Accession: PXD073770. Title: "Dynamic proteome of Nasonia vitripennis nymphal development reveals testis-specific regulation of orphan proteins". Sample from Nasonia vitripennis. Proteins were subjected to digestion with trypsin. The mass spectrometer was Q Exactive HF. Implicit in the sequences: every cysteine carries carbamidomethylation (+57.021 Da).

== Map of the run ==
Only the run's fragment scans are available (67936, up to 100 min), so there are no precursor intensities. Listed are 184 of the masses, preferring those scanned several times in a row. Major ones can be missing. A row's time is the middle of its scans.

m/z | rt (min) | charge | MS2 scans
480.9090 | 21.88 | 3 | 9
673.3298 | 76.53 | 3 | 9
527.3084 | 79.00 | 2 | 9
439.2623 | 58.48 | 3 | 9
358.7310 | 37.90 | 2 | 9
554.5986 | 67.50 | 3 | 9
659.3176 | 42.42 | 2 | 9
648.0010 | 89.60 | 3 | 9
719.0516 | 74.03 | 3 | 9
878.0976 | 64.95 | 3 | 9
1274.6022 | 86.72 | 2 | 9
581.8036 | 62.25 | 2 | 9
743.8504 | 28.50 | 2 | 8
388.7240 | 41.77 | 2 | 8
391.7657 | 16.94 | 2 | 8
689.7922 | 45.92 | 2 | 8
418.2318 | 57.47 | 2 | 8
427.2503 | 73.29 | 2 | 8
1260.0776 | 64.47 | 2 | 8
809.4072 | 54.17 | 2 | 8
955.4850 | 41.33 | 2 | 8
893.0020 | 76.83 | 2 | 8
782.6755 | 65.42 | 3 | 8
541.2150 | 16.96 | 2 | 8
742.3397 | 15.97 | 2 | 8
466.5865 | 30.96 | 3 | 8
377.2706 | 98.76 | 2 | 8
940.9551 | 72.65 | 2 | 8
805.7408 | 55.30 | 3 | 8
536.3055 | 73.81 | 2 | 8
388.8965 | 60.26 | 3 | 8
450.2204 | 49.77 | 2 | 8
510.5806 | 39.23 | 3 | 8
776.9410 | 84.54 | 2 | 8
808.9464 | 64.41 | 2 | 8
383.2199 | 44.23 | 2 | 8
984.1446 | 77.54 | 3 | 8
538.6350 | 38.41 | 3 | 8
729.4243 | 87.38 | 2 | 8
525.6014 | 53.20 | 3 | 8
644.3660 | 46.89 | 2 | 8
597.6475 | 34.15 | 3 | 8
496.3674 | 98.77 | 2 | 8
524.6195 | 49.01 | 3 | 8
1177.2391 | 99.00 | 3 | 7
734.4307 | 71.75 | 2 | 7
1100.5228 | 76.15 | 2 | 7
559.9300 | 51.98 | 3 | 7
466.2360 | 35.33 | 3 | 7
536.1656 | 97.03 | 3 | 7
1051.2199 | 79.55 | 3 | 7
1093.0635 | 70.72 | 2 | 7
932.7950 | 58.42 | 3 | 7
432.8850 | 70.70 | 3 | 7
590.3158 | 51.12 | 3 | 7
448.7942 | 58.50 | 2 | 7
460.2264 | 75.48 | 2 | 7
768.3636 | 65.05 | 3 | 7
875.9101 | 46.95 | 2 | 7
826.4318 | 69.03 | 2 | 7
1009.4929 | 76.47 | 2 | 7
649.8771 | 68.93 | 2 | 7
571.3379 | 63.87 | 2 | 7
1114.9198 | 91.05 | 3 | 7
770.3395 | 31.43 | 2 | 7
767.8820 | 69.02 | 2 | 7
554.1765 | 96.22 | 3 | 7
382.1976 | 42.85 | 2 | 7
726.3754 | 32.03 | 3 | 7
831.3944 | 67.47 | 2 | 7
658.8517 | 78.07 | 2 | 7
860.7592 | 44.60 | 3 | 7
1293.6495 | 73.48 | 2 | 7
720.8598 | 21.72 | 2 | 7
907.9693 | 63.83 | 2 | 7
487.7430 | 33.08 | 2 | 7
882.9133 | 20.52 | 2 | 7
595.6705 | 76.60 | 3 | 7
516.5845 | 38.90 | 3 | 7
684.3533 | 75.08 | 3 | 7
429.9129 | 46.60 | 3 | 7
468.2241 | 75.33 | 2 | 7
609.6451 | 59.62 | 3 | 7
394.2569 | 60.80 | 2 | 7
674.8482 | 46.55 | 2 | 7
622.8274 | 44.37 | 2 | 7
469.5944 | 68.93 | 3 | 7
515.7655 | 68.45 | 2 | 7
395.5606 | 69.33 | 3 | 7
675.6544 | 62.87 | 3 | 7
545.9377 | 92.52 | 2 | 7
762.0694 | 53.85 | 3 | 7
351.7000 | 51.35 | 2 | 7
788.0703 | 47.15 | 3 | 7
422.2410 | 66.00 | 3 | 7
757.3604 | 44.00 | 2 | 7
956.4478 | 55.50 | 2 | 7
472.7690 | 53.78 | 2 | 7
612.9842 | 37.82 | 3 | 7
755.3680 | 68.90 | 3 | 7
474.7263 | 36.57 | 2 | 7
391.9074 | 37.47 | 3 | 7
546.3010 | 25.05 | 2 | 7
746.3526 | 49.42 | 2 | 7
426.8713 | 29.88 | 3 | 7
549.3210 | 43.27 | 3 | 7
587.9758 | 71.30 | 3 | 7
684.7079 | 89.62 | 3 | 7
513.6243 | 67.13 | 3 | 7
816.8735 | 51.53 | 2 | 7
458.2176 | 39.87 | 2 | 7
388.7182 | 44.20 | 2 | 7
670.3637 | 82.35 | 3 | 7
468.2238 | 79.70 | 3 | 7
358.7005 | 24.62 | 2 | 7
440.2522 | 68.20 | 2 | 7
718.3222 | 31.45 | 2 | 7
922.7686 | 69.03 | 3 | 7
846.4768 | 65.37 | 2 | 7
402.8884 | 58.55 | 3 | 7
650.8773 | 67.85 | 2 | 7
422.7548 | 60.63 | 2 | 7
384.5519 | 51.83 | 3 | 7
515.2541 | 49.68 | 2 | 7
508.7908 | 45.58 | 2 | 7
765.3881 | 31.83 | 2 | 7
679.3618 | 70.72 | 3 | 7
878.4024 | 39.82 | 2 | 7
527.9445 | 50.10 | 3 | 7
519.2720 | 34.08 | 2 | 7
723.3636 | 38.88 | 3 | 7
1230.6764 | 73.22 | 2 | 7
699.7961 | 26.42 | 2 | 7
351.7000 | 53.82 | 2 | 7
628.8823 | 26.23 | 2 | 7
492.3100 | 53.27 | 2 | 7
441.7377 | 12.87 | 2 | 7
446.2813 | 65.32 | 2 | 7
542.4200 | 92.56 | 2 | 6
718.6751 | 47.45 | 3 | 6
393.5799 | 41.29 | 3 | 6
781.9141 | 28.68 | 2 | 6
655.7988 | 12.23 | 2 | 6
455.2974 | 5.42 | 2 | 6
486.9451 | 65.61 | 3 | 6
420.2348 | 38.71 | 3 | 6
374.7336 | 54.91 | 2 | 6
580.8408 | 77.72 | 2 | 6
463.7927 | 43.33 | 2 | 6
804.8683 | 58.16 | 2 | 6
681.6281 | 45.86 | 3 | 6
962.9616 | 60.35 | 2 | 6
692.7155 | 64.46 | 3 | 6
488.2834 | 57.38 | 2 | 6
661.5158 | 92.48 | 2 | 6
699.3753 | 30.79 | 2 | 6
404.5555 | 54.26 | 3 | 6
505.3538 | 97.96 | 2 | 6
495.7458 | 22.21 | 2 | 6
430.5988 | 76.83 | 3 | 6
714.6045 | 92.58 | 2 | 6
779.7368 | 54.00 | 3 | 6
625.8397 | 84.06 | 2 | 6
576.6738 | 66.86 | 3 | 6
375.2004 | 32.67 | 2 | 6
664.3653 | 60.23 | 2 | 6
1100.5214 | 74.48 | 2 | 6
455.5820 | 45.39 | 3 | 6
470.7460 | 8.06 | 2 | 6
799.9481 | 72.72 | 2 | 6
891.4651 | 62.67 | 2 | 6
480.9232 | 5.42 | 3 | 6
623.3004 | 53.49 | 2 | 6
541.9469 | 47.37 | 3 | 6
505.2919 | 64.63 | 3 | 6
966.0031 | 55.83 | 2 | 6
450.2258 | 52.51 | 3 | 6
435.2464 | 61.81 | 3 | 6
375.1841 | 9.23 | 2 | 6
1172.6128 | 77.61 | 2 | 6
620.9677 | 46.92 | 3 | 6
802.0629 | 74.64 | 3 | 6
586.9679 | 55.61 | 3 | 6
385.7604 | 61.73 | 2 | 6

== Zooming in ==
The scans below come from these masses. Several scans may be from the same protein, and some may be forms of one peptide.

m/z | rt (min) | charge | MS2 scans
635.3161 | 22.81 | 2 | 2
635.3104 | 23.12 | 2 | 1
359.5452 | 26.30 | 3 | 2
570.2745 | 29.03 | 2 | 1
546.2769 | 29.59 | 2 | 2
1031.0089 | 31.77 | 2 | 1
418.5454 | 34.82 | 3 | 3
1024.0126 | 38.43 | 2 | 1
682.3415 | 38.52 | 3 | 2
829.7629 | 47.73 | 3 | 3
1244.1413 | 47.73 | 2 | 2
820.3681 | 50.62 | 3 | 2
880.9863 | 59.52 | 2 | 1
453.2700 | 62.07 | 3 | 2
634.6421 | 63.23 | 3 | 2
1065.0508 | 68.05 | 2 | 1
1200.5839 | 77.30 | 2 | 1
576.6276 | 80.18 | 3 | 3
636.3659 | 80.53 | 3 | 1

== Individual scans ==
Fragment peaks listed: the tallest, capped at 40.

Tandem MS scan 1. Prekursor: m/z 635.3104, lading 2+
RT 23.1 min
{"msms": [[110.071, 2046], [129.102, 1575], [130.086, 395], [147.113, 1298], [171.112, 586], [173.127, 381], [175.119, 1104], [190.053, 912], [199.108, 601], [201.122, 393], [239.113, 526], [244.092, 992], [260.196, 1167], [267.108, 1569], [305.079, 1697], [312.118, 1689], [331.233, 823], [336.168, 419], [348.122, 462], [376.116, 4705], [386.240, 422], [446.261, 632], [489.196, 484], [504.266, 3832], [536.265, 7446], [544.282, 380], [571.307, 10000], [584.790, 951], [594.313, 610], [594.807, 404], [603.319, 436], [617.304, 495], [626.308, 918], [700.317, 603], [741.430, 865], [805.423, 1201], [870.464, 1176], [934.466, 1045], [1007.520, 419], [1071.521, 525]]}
Fragment matches:
- y1 +R, 175.119
- y7, 805.423
- y8 +E, 934.466
- y9 +H, 1071.521
- y9++, 536.265
- y10++ +P, 584.790
- b2 +TP, 199.108
- b3 +H, 336.168
- y8-CH4SO, 870.464
- y9-CH4SO, 1007.520
- y9-CH4SO++, 504.266
- a2, 171.112
- prec-CH4SO++, 603.319
- prec-H2O++, 626.308
- int. EAM[+15.9949], 348.122
- Imm-H, 110.071
Candidate sequences:
  TPHEAM[+15.9949]ELVAR	0.90

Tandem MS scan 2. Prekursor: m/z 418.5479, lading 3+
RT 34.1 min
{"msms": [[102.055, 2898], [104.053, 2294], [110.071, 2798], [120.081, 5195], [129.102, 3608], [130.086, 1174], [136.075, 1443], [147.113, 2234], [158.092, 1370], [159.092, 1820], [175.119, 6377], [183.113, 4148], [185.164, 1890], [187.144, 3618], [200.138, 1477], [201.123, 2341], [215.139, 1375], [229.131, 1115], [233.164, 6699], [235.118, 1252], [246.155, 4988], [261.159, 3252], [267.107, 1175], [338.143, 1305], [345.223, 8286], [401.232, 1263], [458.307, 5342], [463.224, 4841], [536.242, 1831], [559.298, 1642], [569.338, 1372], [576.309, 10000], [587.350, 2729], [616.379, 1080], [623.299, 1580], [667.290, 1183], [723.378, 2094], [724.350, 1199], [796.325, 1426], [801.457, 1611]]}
Fragment matches:
- y1 +R, 175.119
- y2 +A, 246.155
- y3 +V, 345.223
- y4 +L, 458.307
- y5 +E, 587.350
- b5, 536.242
- b6 +M, 667.290
- b7 +E, 796.325
- y1-NH3, 158.092
- y2-NH3, 229.131
- y5-H2O, 569.338
- int. HEA, 338.143
- Imm-E, 102.055
- Imm-M, 104.053
- Imm-H, 110.071
Candidate sequences:
  TPHEAMELVAR	0.99

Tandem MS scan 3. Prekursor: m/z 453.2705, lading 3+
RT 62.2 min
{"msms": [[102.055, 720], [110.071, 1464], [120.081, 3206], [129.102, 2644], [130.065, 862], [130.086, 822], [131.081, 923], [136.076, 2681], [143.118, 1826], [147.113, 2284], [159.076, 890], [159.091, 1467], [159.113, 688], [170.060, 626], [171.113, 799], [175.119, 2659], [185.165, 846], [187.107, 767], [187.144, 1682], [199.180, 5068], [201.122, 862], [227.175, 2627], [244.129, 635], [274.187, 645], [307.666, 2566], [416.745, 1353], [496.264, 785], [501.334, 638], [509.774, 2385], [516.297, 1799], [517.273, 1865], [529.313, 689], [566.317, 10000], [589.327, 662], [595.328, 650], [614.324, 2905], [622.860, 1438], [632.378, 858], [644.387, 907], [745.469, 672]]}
Fragment matches:
- y1 +R, 175.119
- y5, 529.313
- y7++ +FR, 416.745
- y9++ +GE, 509.774
- y10++ +L, 566.317
- y11++ +I, 622.860
- b2 +LI, 227.175
- a2, 199.180
- int. LG-CO, 143.118
- int. LG, 171.113
- int. SI, 201.122
- Imm-E, 102.055
- Imm-F, 120.081
Candidate sequences:
  LILGEFRPSIGR	0.99

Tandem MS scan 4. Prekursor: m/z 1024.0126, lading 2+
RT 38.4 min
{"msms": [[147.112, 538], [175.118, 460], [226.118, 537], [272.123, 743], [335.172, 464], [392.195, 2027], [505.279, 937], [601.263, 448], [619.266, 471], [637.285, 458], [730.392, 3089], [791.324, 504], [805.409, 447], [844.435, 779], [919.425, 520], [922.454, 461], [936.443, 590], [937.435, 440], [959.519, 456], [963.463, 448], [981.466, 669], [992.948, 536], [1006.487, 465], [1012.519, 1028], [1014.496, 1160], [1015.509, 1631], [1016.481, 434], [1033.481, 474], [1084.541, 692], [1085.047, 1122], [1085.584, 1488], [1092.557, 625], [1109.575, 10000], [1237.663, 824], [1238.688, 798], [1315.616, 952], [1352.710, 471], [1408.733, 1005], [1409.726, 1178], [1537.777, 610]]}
Fragment matches:
- y1 +K, 147.112
- y3 +GM, 335.172
- y4 +G, 392.195
- y5 +L, 505.279
- y7 +PQ, 730.392
- y8 +N, 844.435
- y10 +PA, 1012.519
- y11 +P, 1109.575
- y12 +K, 1237.663
- y14 +GN, 1408.733
- y15 +E, 1537.777
- b6, 637.285
- b9 +GNK, 936.443
- b10 +P, 1033.481
- b13 +PAN, 1315.616
- y11-NH3, 1092.557
- y19-H2O++, 963.463
- b3-H2O, 272.123
- b6-H2O, 619.266
- b8-NH3, 791.324
- b9-NH3, 919.425
- b10-NH3, 1016.481
- prec-NH3++, 1014.496
- int. PQ, 226.118
- y14 iso1, 1409.726
Candidate sequences:
  TTSFAEGNKPPANPQLGGMK picked at isotope +2	0.99

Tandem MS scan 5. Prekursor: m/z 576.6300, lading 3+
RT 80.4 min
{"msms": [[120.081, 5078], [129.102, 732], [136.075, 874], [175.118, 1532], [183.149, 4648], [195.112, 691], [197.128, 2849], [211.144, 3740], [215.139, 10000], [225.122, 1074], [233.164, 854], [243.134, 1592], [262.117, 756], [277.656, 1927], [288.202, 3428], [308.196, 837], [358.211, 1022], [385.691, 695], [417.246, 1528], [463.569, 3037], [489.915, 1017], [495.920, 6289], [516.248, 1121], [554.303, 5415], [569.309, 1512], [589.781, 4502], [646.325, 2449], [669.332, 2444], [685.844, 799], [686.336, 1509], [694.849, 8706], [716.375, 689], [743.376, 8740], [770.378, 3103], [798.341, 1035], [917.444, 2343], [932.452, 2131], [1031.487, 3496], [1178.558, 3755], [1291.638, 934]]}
Fragment matches:
- y1 +R, 175.118
- y2 +L, 288.202
- y3 +E, 417.246
- y4 +H, 554.303
- y4++, 277.656
- y5 +D, 669.332
- y6 +T, 770.378
- y6++, 385.691
- y7 +F, 917.444
- y8 +N, 1031.487
- y8++, 516.248
- y9 +F, 1178.558
- y9++, 589.781
- y10 +L, 1291.638
- y10++, 646.325
- y11++ +P, 694.849
- y11+++, 463.569
- y12++ +P, 743.376
- y12+++, 495.920
- b2 +EL, 243.134
- y11-H2O++, 685.844
- y11-NH3++, 686.336
- b2-H2O, 225.122
- a2, 215.139
- int. LP-CO, 183.149
- int. PP, 195.112
- int. LP, 211.144
- int. FN, 262.117
- int. LPP, 308.196
- int. PLF, 358.211
- int. PPLFN, 569.309
- int. PPLFNF, 716.375
- Imm-F, 120.081
Candidate sequences:
  ELPPLFNFTDHELR	0.99

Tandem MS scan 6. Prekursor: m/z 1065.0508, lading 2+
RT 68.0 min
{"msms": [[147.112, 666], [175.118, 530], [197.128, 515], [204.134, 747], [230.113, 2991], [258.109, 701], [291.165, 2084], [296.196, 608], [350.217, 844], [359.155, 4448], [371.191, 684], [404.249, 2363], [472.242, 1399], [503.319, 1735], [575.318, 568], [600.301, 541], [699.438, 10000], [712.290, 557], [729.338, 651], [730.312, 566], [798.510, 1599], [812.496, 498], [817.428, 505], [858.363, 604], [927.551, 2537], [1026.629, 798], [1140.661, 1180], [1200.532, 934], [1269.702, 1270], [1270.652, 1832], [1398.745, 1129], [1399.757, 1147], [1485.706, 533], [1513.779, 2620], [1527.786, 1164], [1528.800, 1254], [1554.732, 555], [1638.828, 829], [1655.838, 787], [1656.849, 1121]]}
Fragment matches:
- y1 +K, 147.112
- y2 +G, 204.134
- y3 +S, 291.165
- y4 +L, 404.249
- y5 +V, 503.319
- y7 +PV, 699.438
- y8 +V, 798.510
- y9 +E, 927.551
- y11 +NV, 1140.661
- y12 +E, 1269.702
- y13 +E, 1398.745
- y14 +E, 1527.786
- y15 +Q, 1655.838
- b2 +TQ, 230.113
- b3 +E, 359.155
- b4 +I, 472.242
- b5 +Q, 600.301
- b6 +E, 729.338
- b10, 1200.532
- y15-NH3, 1638.828
- int. VP, 197.128
- int. QE, 258.109
- int. VPV, 296.196
- int. QEI, 371.191
- y13 iso1, 1399.757
- y14 iso1, 1528.800
- y15 iso1, 1656.849
Candidate sequences:
  TQEIQEEENVEVPVVLSGK picked at isotope +2	0.99

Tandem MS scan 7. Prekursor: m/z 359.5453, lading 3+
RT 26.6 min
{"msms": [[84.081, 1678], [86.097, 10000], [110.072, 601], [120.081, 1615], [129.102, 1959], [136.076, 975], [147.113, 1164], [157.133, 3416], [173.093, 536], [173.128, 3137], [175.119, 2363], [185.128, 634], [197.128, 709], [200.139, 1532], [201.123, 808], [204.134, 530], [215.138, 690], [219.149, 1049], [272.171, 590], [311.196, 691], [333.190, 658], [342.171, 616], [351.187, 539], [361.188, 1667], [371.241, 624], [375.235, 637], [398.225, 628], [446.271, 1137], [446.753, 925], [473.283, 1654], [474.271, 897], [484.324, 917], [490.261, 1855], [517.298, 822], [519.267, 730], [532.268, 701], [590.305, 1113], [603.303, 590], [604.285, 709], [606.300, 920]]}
Fragment matches:
- y1 +R, 175.119
- y2 +P, 272.171
- y3 +V, 371.241
- y4 +I, 484.324
- y5++ +H, 311.196
- y7++ +SS, 398.225
- y8++ +P, 446.753
- b2 +AI, 185.128
- a2, 157.133
- int. VP, 197.128
- Imm-L/I, 86.097
- Imm-H, 110.072
Candidate sequences:
  AIPSSHIVPR	0.99

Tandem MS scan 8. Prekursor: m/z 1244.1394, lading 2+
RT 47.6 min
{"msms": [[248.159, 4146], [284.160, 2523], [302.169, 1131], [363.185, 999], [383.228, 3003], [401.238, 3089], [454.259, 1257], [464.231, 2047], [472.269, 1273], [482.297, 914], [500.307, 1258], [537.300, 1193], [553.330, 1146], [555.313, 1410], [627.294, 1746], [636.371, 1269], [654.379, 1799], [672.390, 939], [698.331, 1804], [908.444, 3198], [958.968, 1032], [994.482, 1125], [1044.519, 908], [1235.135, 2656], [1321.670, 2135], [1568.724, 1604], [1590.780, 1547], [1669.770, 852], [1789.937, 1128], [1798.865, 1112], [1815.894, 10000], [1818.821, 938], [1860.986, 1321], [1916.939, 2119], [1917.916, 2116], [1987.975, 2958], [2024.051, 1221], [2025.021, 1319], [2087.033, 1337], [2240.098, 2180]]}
Fragment matches:
- y2 +TK, 248.159
- y3 +D, 363.185
- y4 +T, 464.231
- y5 +Y, 627.294
- y6 +A, 698.331
- y11, 1321.670
- y14 +GPD, 1590.780
- y17 +PGA, 1815.894
- y17++, 908.444
- y18 +T, 1916.939
- y18++, 958.968
- y19 +A, 1987.975
- y19++, 994.482
- y20 +V, 2087.033
- b3 +VTT, 302.169
- b4 +V, 401.238
- b5 +V, 500.307
- b7 +AT, 672.390
- b18, 1789.937
- b19 +A, 1860.986
- b20 +Y, 2024.051
- b22 +TD, 2240.098
- y17-NH3, 1798.865
- b3-H2O, 284.160
- b4-H2O, 383.228
- b5-H2O, 482.297
- b6-H2O, 553.330
- b7-H2O, 654.379
- prec-H2O++, 1235.135
Candidate sequences:
  VTTVVATPGAGPDRPQEIAYTDTK	0.99

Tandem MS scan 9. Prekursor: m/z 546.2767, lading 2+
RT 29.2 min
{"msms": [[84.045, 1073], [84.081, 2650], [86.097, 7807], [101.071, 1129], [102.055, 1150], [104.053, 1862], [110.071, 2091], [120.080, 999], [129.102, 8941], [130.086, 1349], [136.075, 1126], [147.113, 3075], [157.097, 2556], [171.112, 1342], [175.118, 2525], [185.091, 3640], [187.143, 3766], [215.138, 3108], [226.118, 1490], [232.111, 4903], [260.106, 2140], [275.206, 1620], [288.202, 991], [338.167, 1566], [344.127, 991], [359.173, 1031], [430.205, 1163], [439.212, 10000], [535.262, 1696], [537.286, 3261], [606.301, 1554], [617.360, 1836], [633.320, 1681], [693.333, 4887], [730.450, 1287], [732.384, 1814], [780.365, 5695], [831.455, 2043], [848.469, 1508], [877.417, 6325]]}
Fragment matches:
- y1 +R, 175.118
- y4 +SLC, 535.262
- y5 +A, 606.301
- y6 +S, 693.333
- y7 +S, 780.365
- y8 +P, 877.417
- y8++, 439.212
- b2 +LT, 215.138
- y6-H2O++, 338.167
- y8-H2O++, 430.205
- a2, 187.143
- int. PS-CO, 157.097
- int. PS, 185.091
- Imm-L/I, 86.097
Candidate sequences:
  LTPSSASLCR	0.90

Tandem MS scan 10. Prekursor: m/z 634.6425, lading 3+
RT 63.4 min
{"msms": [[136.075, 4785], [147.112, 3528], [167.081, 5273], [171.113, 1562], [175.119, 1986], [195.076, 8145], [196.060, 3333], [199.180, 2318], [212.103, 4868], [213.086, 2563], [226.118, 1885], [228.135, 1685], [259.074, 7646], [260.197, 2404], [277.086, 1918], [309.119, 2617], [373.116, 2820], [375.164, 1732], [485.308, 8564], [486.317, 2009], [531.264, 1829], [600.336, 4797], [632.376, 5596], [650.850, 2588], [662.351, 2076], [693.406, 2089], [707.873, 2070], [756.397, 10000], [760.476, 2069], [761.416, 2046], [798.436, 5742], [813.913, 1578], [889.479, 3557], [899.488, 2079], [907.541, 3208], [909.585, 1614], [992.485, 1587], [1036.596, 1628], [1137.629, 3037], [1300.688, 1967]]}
Fragment matches:
- y1 +K, 147.112
- y2 +I, 260.197
- y4 +PQ, 485.308
- y5 +F, 632.376
- y6 +K, 760.476
- y7 +F, 907.541
- y9 +TE, 1137.629
- y10 +Y, 1300.688
- y10++, 650.850
- y11++ +N, 707.873
- y12++ +P, 756.397
- b2 +EM[+15.9949], 277.086
- b2-CH4SO, 213.086
- b2-H2O, 259.074
- b3-H2O, 373.116
- int. NP, 212.103
- int. PQ, 226.118
- int. PNY, 375.164
- Imm-Y, 136.075
Candidate sequences:
  EM[+15.9949]NPNYTEFKFPQIK	0.99

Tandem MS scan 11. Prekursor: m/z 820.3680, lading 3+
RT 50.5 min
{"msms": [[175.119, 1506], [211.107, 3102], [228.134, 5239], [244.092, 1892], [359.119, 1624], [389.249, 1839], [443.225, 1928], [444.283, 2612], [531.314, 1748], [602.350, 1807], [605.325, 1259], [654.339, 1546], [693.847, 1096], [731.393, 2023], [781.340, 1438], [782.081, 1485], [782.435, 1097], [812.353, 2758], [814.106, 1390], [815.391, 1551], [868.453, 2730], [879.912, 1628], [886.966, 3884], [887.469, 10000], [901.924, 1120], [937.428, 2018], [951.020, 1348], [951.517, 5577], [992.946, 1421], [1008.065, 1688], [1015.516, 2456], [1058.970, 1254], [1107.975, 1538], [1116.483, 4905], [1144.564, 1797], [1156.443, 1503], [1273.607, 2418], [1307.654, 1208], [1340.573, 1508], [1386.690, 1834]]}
Fragment matches:
- y4, 444.283
- y5 +S, 531.314
- y6 +A, 602.350
- y7 +E, 731.393
- y8 +H, 868.453
- y9 +F, 1015.516
- y10 +E, 1144.564
- y11 +E, 1273.607
- y12 +L, 1386.690
- y12++, 693.847
- y14++ +NE, 815.391
- y15++ +E, 879.912
- y16++ +D, 937.428
- y18++ +DQ, 1058.970
- y19++ +D, 1116.483
- b2 +VQ, 228.134
- y17-NH3++, 992.946
- y19-NH3++, 1107.975
- b2-NH3, 211.107
- int. QD, 244.092
- int. QDD, 359.119
Candidate sequences:
  VQDDQDENELEEFHEASPTVK	0.99

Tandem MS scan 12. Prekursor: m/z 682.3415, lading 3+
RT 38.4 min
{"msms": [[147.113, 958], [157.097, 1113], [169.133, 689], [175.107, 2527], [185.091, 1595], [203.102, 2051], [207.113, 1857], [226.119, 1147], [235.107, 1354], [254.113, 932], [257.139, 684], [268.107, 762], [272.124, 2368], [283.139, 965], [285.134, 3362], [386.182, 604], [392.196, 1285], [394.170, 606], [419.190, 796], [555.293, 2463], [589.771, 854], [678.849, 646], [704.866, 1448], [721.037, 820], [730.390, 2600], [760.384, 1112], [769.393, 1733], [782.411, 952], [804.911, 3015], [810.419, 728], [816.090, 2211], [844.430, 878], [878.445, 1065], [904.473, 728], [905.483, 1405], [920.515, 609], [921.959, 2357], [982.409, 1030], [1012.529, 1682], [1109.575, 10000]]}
Fragment matches:
- y1 +K, 147.113
- y4 +GGM, 392.196
- y7 +PQL, 730.390
- y8 +N, 844.430
- y10 +PA, 1012.529
- y11 +P, 1109.575
- y11++, 555.293
- y14++ +GNK, 704.866
- y15++ +E, 769.393
- y16++ +A, 804.911
- y17++ +F, 878.445
- y18++ +S, 921.959
- b2 +TT, 203.102
- y15-H2O++, 760.384
- b2-H2O, 185.091
- b3-H2O, 272.124
- b4-H2O, 419.190
- a2, 175.107
- int. SF-CO, 207.113
- int. PQ, 226.119
- int. SF, 235.107
- int. PAN, 283.139
Candidate sequences:
  TTSFAEGNKPPANPQLGGMK	0.99

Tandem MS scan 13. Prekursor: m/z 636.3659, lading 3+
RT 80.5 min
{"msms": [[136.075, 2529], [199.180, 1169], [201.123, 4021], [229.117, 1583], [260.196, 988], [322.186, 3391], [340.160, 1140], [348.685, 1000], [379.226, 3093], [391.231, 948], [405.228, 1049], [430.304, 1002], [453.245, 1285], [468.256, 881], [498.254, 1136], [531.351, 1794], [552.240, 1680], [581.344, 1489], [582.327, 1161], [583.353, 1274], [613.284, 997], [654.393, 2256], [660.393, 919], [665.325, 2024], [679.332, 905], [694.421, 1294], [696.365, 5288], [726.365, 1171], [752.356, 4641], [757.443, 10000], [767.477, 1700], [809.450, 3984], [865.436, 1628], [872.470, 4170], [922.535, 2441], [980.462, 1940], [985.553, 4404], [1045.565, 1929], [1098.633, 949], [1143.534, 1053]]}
Fragment matches:
- y2 +LK, 260.196
- y4 +GI, 430.304
- y5 +T, 531.351
- y6 +E, 660.393
- y7 +P, 757.443
- y7++, 379.226
- y8 +D, 872.470
- y9 +L, 985.553
- y10 +L, 1098.633
- b2 +DI, 229.117
- b5 +KPQ, 582.327
- b6 +N, 696.365
- b6++, 348.685
- b7 +L, 809.450
- b7++, 405.228
- b8 +L, 922.535
- y6-NH3++, 322.186
- b6-NH3, 679.332
- a2, 201.123
- int. PQN, 340.160
- int. PQNL, 453.245
- int. KPQN, 468.256
- int. PETGI, 498.254
Candidate sequences:
  DIKPQNLLLDPETGILK	0.99
Another precursor seems to contribute: AKGLGGVAIYDLSLDDFR/3 at m/z 637.34, with y4 552.240, b7 583.353, b8 654.393, y5 665.325, y6 752.356, b9 767.477, y7 865.436, y8 980.462, b11 1045.565, y9 1143.534

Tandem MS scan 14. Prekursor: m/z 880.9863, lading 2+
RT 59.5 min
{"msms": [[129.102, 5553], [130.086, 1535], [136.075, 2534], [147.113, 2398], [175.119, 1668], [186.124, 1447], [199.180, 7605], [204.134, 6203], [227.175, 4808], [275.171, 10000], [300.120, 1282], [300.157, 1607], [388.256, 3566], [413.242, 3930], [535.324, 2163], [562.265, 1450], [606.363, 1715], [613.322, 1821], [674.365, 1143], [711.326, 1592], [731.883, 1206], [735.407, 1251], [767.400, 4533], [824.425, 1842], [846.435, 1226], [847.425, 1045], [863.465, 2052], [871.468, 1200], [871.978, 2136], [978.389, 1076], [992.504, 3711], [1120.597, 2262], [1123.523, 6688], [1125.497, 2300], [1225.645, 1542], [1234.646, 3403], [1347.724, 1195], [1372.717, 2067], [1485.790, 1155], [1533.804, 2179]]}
Fragment matches: no assignments
Candidate sequences: unknown
Part of the spectrum fits: LIADLNKEQEAFIAGK/2 at m/z 880.48, with y1 147.113, y2 204.134, b2 227.175, y3 275.171, y4 388.256, b4 413.242, y5 535.324, y6 606.363, y7 735.407, y8 863.465, y9 992.504, y10 1120.597, b11 1225.645, y11 1234.646, y12 1347.724, b12 1372.717, b13 1485.790

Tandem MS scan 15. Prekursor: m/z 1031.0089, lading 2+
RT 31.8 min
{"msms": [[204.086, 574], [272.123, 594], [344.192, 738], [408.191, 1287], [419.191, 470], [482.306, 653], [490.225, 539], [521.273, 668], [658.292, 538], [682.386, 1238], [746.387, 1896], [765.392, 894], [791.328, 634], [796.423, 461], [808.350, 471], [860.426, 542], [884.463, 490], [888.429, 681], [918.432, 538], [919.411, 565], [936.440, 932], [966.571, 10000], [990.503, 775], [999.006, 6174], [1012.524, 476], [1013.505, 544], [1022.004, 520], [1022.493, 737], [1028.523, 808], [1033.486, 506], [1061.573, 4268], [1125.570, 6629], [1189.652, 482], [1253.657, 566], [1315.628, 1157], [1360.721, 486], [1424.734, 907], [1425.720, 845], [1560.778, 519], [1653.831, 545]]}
Compared with scan 12, this peptide measures about 16.00 Da heavier. Moved by the same mass: scan 12's y4 to 408.191, y7 to 746.387, y8 to 860.426, y10 to 1028.523, y11 to 1125.570.
Fragment matches:
- y4, 408.191
- y5 +L, 521.273
- y7 +PQ, 746.387
- y8 +N, 860.426
- y10 +PA, 1028.523
- y11 +P, 1125.570
- y12 +K, 1253.657
- y14 +GN, 1424.734
- b8, 808.350
- b9 +K, 936.440
- b10 +P, 1033.486
- b13 +PAN, 1315.628
- b16 +PQL, 1653.831
- y4-CH4SO, 344.192
- y7-CH4SO, 682.386
- y11-CH4SO, 1061.573
- b3-H2O, 272.123
- b4-H2O, 419.191
- b5-H2O, 490.225
- b8-NH3, 791.328
- b9-H2O, 918.432
- b9-NH3, 919.411
- prec-CH4SO++, 999.006
- prec-H2O++, 1022.004
- prec-NH3++, 1022.493
Candidate sequences:
  TTSFAEGNKPPANPQLGGM[+15.9949]K	0.90

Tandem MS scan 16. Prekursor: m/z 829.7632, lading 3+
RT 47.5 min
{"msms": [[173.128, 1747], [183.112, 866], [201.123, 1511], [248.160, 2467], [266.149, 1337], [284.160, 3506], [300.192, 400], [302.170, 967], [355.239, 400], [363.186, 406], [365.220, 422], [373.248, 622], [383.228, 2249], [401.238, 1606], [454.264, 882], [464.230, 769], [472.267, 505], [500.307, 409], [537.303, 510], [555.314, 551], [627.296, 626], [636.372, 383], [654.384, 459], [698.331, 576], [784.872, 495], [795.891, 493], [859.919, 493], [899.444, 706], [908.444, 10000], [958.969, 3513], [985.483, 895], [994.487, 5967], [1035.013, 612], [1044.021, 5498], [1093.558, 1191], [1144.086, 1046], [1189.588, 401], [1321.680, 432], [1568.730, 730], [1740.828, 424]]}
The same neutral mass as scan 8, at another charge and at about the same time. Shared peaks include scan 8's y3, y4, y5, y6, y11, y17++, y18++ and y19++.
Fragment matches:
- y2 +TK, 248.160
- y3 +D, 363.186
- y4 +T, 464.230
- y5 +Y, 627.296
- y6 +A, 698.331
- y11, 1321.680
- y14++ +GPD, 795.891
- y16++ +GA, 859.919
- y17++ +P, 908.444
- y18++ +T, 958.969
- y19++ +A, 994.487
- y20++ +V, 1044.021
- y21++ +V, 1093.558
- y22++ +T, 1144.086
- b2 +VT, 201.123
- b3 +T, 302.170
- b4 +V, 401.238
- b5 +V, 500.307
- y17-H2O++, 899.444
- y19-H2O++, 985.483
- y20-H2O++, 1035.013
- b2-H2O, 183.112
- b3-H2O, 284.160
- b4-H2O, 383.228
- b7-H2O, 654.384
- a2, 173.128
- int. TVV, 300.192
Candidate sequences:
  VTTVVATPGAGPDRPQEIAYTDTK	0.99

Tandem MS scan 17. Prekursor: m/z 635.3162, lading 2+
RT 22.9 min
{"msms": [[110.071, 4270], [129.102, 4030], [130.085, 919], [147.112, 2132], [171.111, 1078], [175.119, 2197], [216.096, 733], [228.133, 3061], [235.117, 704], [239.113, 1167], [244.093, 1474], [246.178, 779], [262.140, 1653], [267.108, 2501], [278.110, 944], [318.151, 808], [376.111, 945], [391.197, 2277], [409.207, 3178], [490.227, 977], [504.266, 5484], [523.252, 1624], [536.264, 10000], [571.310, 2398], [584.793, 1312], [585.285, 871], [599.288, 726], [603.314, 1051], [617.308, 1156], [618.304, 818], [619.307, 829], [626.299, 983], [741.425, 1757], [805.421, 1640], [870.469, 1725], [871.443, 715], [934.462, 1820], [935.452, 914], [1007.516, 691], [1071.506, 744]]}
The same precursor as scan 1 and at about the same time. The peaks in common include that scan's y1, y7, y8, y9++ and y10++.
Fragment matches:
- y1 +R, 175.119
- y7, 805.421
- y8 +E, 934.462
- y9++ +H, 536.264
- y10++ +P, 584.793
- y7-CH4SO, 741.425
- y8-CH4SO, 870.469
- y9-CH4SO, 1007.516
- y9-CH4SO++, 504.266
- b3-H2O, 318.151
- a2, 171.111
- prec-CH4SO++, 603.314
- Imm-H, 110.071
Candidate sequences:
  TPHEAM[+15.9949]ELVAR	0.99

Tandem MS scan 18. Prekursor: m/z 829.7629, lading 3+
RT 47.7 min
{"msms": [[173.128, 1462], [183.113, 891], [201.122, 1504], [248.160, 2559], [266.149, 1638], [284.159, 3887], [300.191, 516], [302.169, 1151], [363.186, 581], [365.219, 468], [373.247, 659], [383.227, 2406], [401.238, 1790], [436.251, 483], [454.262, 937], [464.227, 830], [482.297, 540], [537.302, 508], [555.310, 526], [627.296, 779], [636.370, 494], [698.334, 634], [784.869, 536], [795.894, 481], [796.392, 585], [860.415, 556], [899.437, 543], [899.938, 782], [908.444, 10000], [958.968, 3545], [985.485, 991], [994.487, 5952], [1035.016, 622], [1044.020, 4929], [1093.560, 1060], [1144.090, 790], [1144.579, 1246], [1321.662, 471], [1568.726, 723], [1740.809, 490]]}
The same precursor as scan 16 and at about the same time. Recurring here: that scan's y6, y11, y14++, y17++, y18++, y19++, y20++ and y21++.
Fragment matches:
- y2 +TK, 248.160
- y3 +D, 363.186
- y5 +YT, 627.296
- y6 +A, 698.334
- y11, 1321.662
- y14++ +GPD, 795.894
- y17++ +PGA, 908.444
- y18++ +T, 958.968
- y19++ +A, 994.487
- y20++ +V, 1044.020
- y21++ +V, 1093.560
- b2 +VT, 201.122
- b3 +T, 302.169
- b4 +V, 401.238
- y17-H2O++, 899.437
- y17-NH3++, 899.938
- y19-H2O++, 985.485
- y20-H2O++, 1035.016
- b2-H2O, 183.113
- b3-H2O, 284.159
- b4-H2O, 383.227
- b5-H2O, 482.297
- a2, 173.128
- int. TVV, 300.191
- y14++ iso1, 796.392
Candidate sequences:
  VTTVVATPGAGPDRPQEIAYTDTK	0.99

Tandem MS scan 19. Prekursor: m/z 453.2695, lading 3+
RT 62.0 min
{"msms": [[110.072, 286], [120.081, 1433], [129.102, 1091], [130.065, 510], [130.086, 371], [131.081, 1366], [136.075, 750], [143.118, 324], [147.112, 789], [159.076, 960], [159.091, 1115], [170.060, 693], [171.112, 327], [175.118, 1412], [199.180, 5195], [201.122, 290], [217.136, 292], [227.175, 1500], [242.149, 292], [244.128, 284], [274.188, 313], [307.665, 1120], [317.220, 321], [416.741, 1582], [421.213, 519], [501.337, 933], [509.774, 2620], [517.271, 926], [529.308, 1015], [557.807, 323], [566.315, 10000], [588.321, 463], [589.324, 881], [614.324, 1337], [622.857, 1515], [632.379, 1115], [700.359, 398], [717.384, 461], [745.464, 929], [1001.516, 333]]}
The same precursor as scan 3 and at about the same time. Recurring here: scan 3's b2, y1, y5, y7++, y9++, y10++ and y11++.
Fragment matches:
- y1 +R, 175.118
- y5, 529.308
- y7++ +FR, 416.741
- y9++ +GE, 509.774
- y10++ +L, 566.315
- y11++ +I, 622.857
- b2 +LI, 227.175
- y9-NH3, 1001.516
- y10-NH3++, 557.807
- a2, 199.180
- int. LG-CO, 143.118
- int. LG, 171.112
- int. SI, 201.122
- Imm-F, 120.081
Candidate sequences:
  LILGEFRPSIGR	0.99
Another precursor seems to contribute: SALMALGLK/2 at m/z 452.27, with y1 147.112, b2 159.076, y3 317.220, y5 501.337, y6 632.379, y7 745.464

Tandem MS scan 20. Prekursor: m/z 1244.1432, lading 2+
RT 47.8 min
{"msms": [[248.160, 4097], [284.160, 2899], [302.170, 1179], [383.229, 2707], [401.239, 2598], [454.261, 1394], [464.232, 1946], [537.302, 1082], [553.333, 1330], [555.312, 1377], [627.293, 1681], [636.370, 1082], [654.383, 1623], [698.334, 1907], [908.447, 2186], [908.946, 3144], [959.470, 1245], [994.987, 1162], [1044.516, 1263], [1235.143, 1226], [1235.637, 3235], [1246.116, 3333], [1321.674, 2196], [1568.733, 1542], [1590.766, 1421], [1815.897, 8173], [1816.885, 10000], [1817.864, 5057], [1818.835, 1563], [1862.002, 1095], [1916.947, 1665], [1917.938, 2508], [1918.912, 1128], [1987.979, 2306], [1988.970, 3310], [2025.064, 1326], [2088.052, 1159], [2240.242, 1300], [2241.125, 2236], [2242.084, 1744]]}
Same neutral mass as scan 16, in a different charge state and at about the same time. Recurring here: that scan's b3, b4, y2, y4, y5, y6, y11 and y17++.
Fragment matches:
- y2 +TK, 248.160
- y4 +TD, 464.232
- y5 +Y, 627.293
- y6 +A, 698.334
- y11, 1321.674
- y14 +GPD, 1590.766
- y17 +PGA, 1815.897
- y17++, 908.447
- y18 +T, 1916.947
- y19 +A, 1987.979
- b3 +VTT, 302.170
- b4 +V, 401.239
- b3-H2O, 284.160
- b4-H2O, 383.229
- b6-H2O, 553.333
- b7-H2O, 654.383
- prec-H2O++, 1235.143
- prec-NH3++, 1235.637
- y17++ iso1, 908.946
- y17 iso1, 1816.885
- y18 iso1, 1917.938
- y19 iso1, 1988.970
Candidate sequences:
  VTTVVATPGAGPDRPQEIAYTDTK	0.90

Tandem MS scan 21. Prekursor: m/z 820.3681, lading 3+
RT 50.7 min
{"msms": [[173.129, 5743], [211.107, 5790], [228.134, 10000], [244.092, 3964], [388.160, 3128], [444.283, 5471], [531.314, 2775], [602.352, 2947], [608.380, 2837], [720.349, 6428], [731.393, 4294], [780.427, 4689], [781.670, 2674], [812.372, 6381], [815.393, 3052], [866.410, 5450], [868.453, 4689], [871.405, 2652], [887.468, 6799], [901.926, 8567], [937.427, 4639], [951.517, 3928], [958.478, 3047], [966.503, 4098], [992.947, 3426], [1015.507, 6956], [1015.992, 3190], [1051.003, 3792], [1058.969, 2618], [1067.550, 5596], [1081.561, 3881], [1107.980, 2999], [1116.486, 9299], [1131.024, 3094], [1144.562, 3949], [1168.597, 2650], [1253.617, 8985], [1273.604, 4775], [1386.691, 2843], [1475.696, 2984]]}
The same precursor as scan 11 and at about the same time. Recurring here: scan 11's y8, y10, y11, y12, y14++, y16++, y18++ and y19++.
Fragment matches:
- y4, 444.283
- y5 +S, 531.314
- y6 +A, 602.352
- y7 +E, 731.393
- y8 +H, 868.453
- y10 +EF, 1144.562
- y11 +E, 1273.604
- y12 +L, 1386.691
- y14++ +NE, 815.393
- y16++ +DE, 937.427
- y18++ +DQ, 1058.969
- y19++ +D, 1116.486
- b2 +VQ, 228.134
- y15-NH3++, 871.405
- y17-NH3++, 992.947
- y19-NH3++, 1107.980
- b2-NH3, 211.107
- int. QD, 244.092
Candidate sequences:
  VQDDQDENELEEFHEASPTVK	0.99

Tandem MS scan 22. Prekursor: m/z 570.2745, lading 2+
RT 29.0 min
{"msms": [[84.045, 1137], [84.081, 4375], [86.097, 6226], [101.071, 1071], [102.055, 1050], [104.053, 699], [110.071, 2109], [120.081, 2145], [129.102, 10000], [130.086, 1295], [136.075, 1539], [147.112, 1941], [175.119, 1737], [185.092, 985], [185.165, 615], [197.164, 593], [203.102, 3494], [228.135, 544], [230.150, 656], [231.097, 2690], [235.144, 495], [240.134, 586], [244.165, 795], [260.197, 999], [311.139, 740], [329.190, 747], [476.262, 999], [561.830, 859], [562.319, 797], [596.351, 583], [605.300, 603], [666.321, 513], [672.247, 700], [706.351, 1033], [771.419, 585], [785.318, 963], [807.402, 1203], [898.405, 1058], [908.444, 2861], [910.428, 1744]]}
Fragment matches:
- y1 +R, 175.119
- y3 +GP, 329.190
- y4 +F, 476.262
- y5 +E, 605.300
- y6 +T, 706.351
- y7 +T, 807.402
- y8 +T, 908.444
- b2 +TE, 231.097
- a2, 203.102
- Imm-E-H2O, 84.045
- Imm-E, 102.055
- Imm-F, 120.081
Candidate sequences:
  TETTTEFGPR picked at isotope +1	0.99

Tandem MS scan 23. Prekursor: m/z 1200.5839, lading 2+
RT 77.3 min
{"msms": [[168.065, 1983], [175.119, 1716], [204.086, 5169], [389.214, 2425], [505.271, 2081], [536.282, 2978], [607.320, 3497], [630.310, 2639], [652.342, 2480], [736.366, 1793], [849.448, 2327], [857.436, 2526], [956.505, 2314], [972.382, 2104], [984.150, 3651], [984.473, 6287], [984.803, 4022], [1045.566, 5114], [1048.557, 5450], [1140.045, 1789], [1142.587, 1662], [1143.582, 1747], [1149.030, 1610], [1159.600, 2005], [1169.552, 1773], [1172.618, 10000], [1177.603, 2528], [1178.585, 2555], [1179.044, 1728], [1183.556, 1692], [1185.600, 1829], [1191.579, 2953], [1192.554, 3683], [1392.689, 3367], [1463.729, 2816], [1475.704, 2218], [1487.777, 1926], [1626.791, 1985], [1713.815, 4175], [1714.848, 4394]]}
Fragment matches:
- y1 +R, 175.119
- y5, 505.271
- y6 +F, 652.342
- y9 +PWL, 1048.557
- y10 +E, 1177.603
- y12 +SQ, 1392.689
- y13 +A, 1463.729
- y14 +Y, 1626.791
- y15 +S, 1713.815
- y10-H2O, 1159.600
- prec-NH3++, 1191.579
Candidate sequences:
  VNTQGSVSYASQEPWLFSGSVR picked at isotope +1	0.65
  VN[+0.9840]TQGSVSYASQEPWLFSGSVR	0.20
The extra dalton could be deamidation or an isotope peak.

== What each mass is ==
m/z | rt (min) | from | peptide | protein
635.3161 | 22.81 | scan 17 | TPHEAM[+15.9949]ELVAR | Protein kinase domain-containing protein (A0A7M7ISP3)
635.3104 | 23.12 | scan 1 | TPHEAM[+15.9949]ELVAR | Protein kinase domain-containing protein (A0A7M7ISP3)
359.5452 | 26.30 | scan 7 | AIPSSHIVPR | Resistance to inhibitors of cholinesterase protein 3 N-terminal domain-containing protein (A0A7M7TD08)
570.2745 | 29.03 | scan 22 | TETTTEFGPR picked at isotope +1 | Resistance to inhibitors of cholinesterase protein 3 N-terminal domain-containing protein (A0A7M7TD08)
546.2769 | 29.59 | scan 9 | LTPSSASLCR | Resistance to inhibitors of cholinesterase protein 3 N-terminal domain-containing protein (A0A7M7TD08)
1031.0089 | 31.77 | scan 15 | TTSFAEGNKPPANPQLGGM[+15.9949]K | Protein kinase domain-containing protein (A0A7M7ISP3)
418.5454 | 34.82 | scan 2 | TPHEAMELVAR | Protein kinase domain-containing protein (A0A7M7ISP3)
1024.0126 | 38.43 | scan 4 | TTSFAEGNKPPANPQLGGMK picked at isotope +2 | Protein kinase domain-containing protein (A0A7M7ISP3)
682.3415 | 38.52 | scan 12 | TTSFAEGNKPPANPQLGGMK | Protein kinase domain-containing protein (A0A7M7ISP3)
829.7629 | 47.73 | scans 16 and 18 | VTTVVATPGAGPDRPQEIAYTDTK | Protein kinase domain-containing protein (A0A7M7ISP3)
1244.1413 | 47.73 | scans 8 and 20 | VTTVVATPGAGPDRPQEIAYTDTK | Protein kinase domain-containing protein (A0A7M7ISP3)
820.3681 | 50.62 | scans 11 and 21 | VQDDQDENELEEFHEASPTVK | Resistance to inhibitors of cholinesterase protein 3 N-terminal domain-containing protein (A0A7M7TD08)
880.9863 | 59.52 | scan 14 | not assigned | -
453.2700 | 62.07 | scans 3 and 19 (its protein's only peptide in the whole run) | LILGEFRPSIGR | Uncharacterized protein (A0A7M7G425) (rests on one peptide)
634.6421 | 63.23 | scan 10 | EM[+15.9949]NPNYTEFKFPQIK | Protein kinase domain-containing protein (A0A7M7ISP3)
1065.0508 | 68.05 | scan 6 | TQEIQEEENVEVPVVLSGK picked at isotope +2 | Resistance to inhibitors of cholinesterase protein 3 N-terminal domain-containing protein (A0A7M7TD08)
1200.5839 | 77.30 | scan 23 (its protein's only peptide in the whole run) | VNTQGSVSYASQEPWLFSGSVR picked at isotope +1 (uncertain) | Uncharacterized protein (A0A7M7G425) (rests on one peptide)
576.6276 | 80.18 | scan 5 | ELPPLFNFTDHELR | Protein kinase domain-containing protein (A0A7M7ISP3)
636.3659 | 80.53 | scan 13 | DIKPQNLLLDPETGILK | Protein kinase domain-containing protein (A0A7M7ISP3)

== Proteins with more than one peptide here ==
- Scans 1, 2, 4, 5, 8, 10, 12, 13, 15, 16, 17, 18 and 20: 6 peptides of Protein kinase domain-containing protein (100117808, A0A7M7ISP3). These scans cover residues 7-26, 56-79, 213-229, 315-329, 341-351 and 387-400 of its 477 residues.
- Scans 3, 19 and 23: 2 peptides of Uncharacterized protein (A0A7M7G425). These scans cover residues 458-491 of its 1323 residues.
- Scans 6, 7, 9, 11, 21 and 22: 5 peptides of Resistance to inhibitors of cholinesterase protein 3 N-terminal domain-containing protein (A0A7M7TD08). These scans cover residues 2-11, 95-104, 196-205, 398-418 and 480-498 of its 515 residues.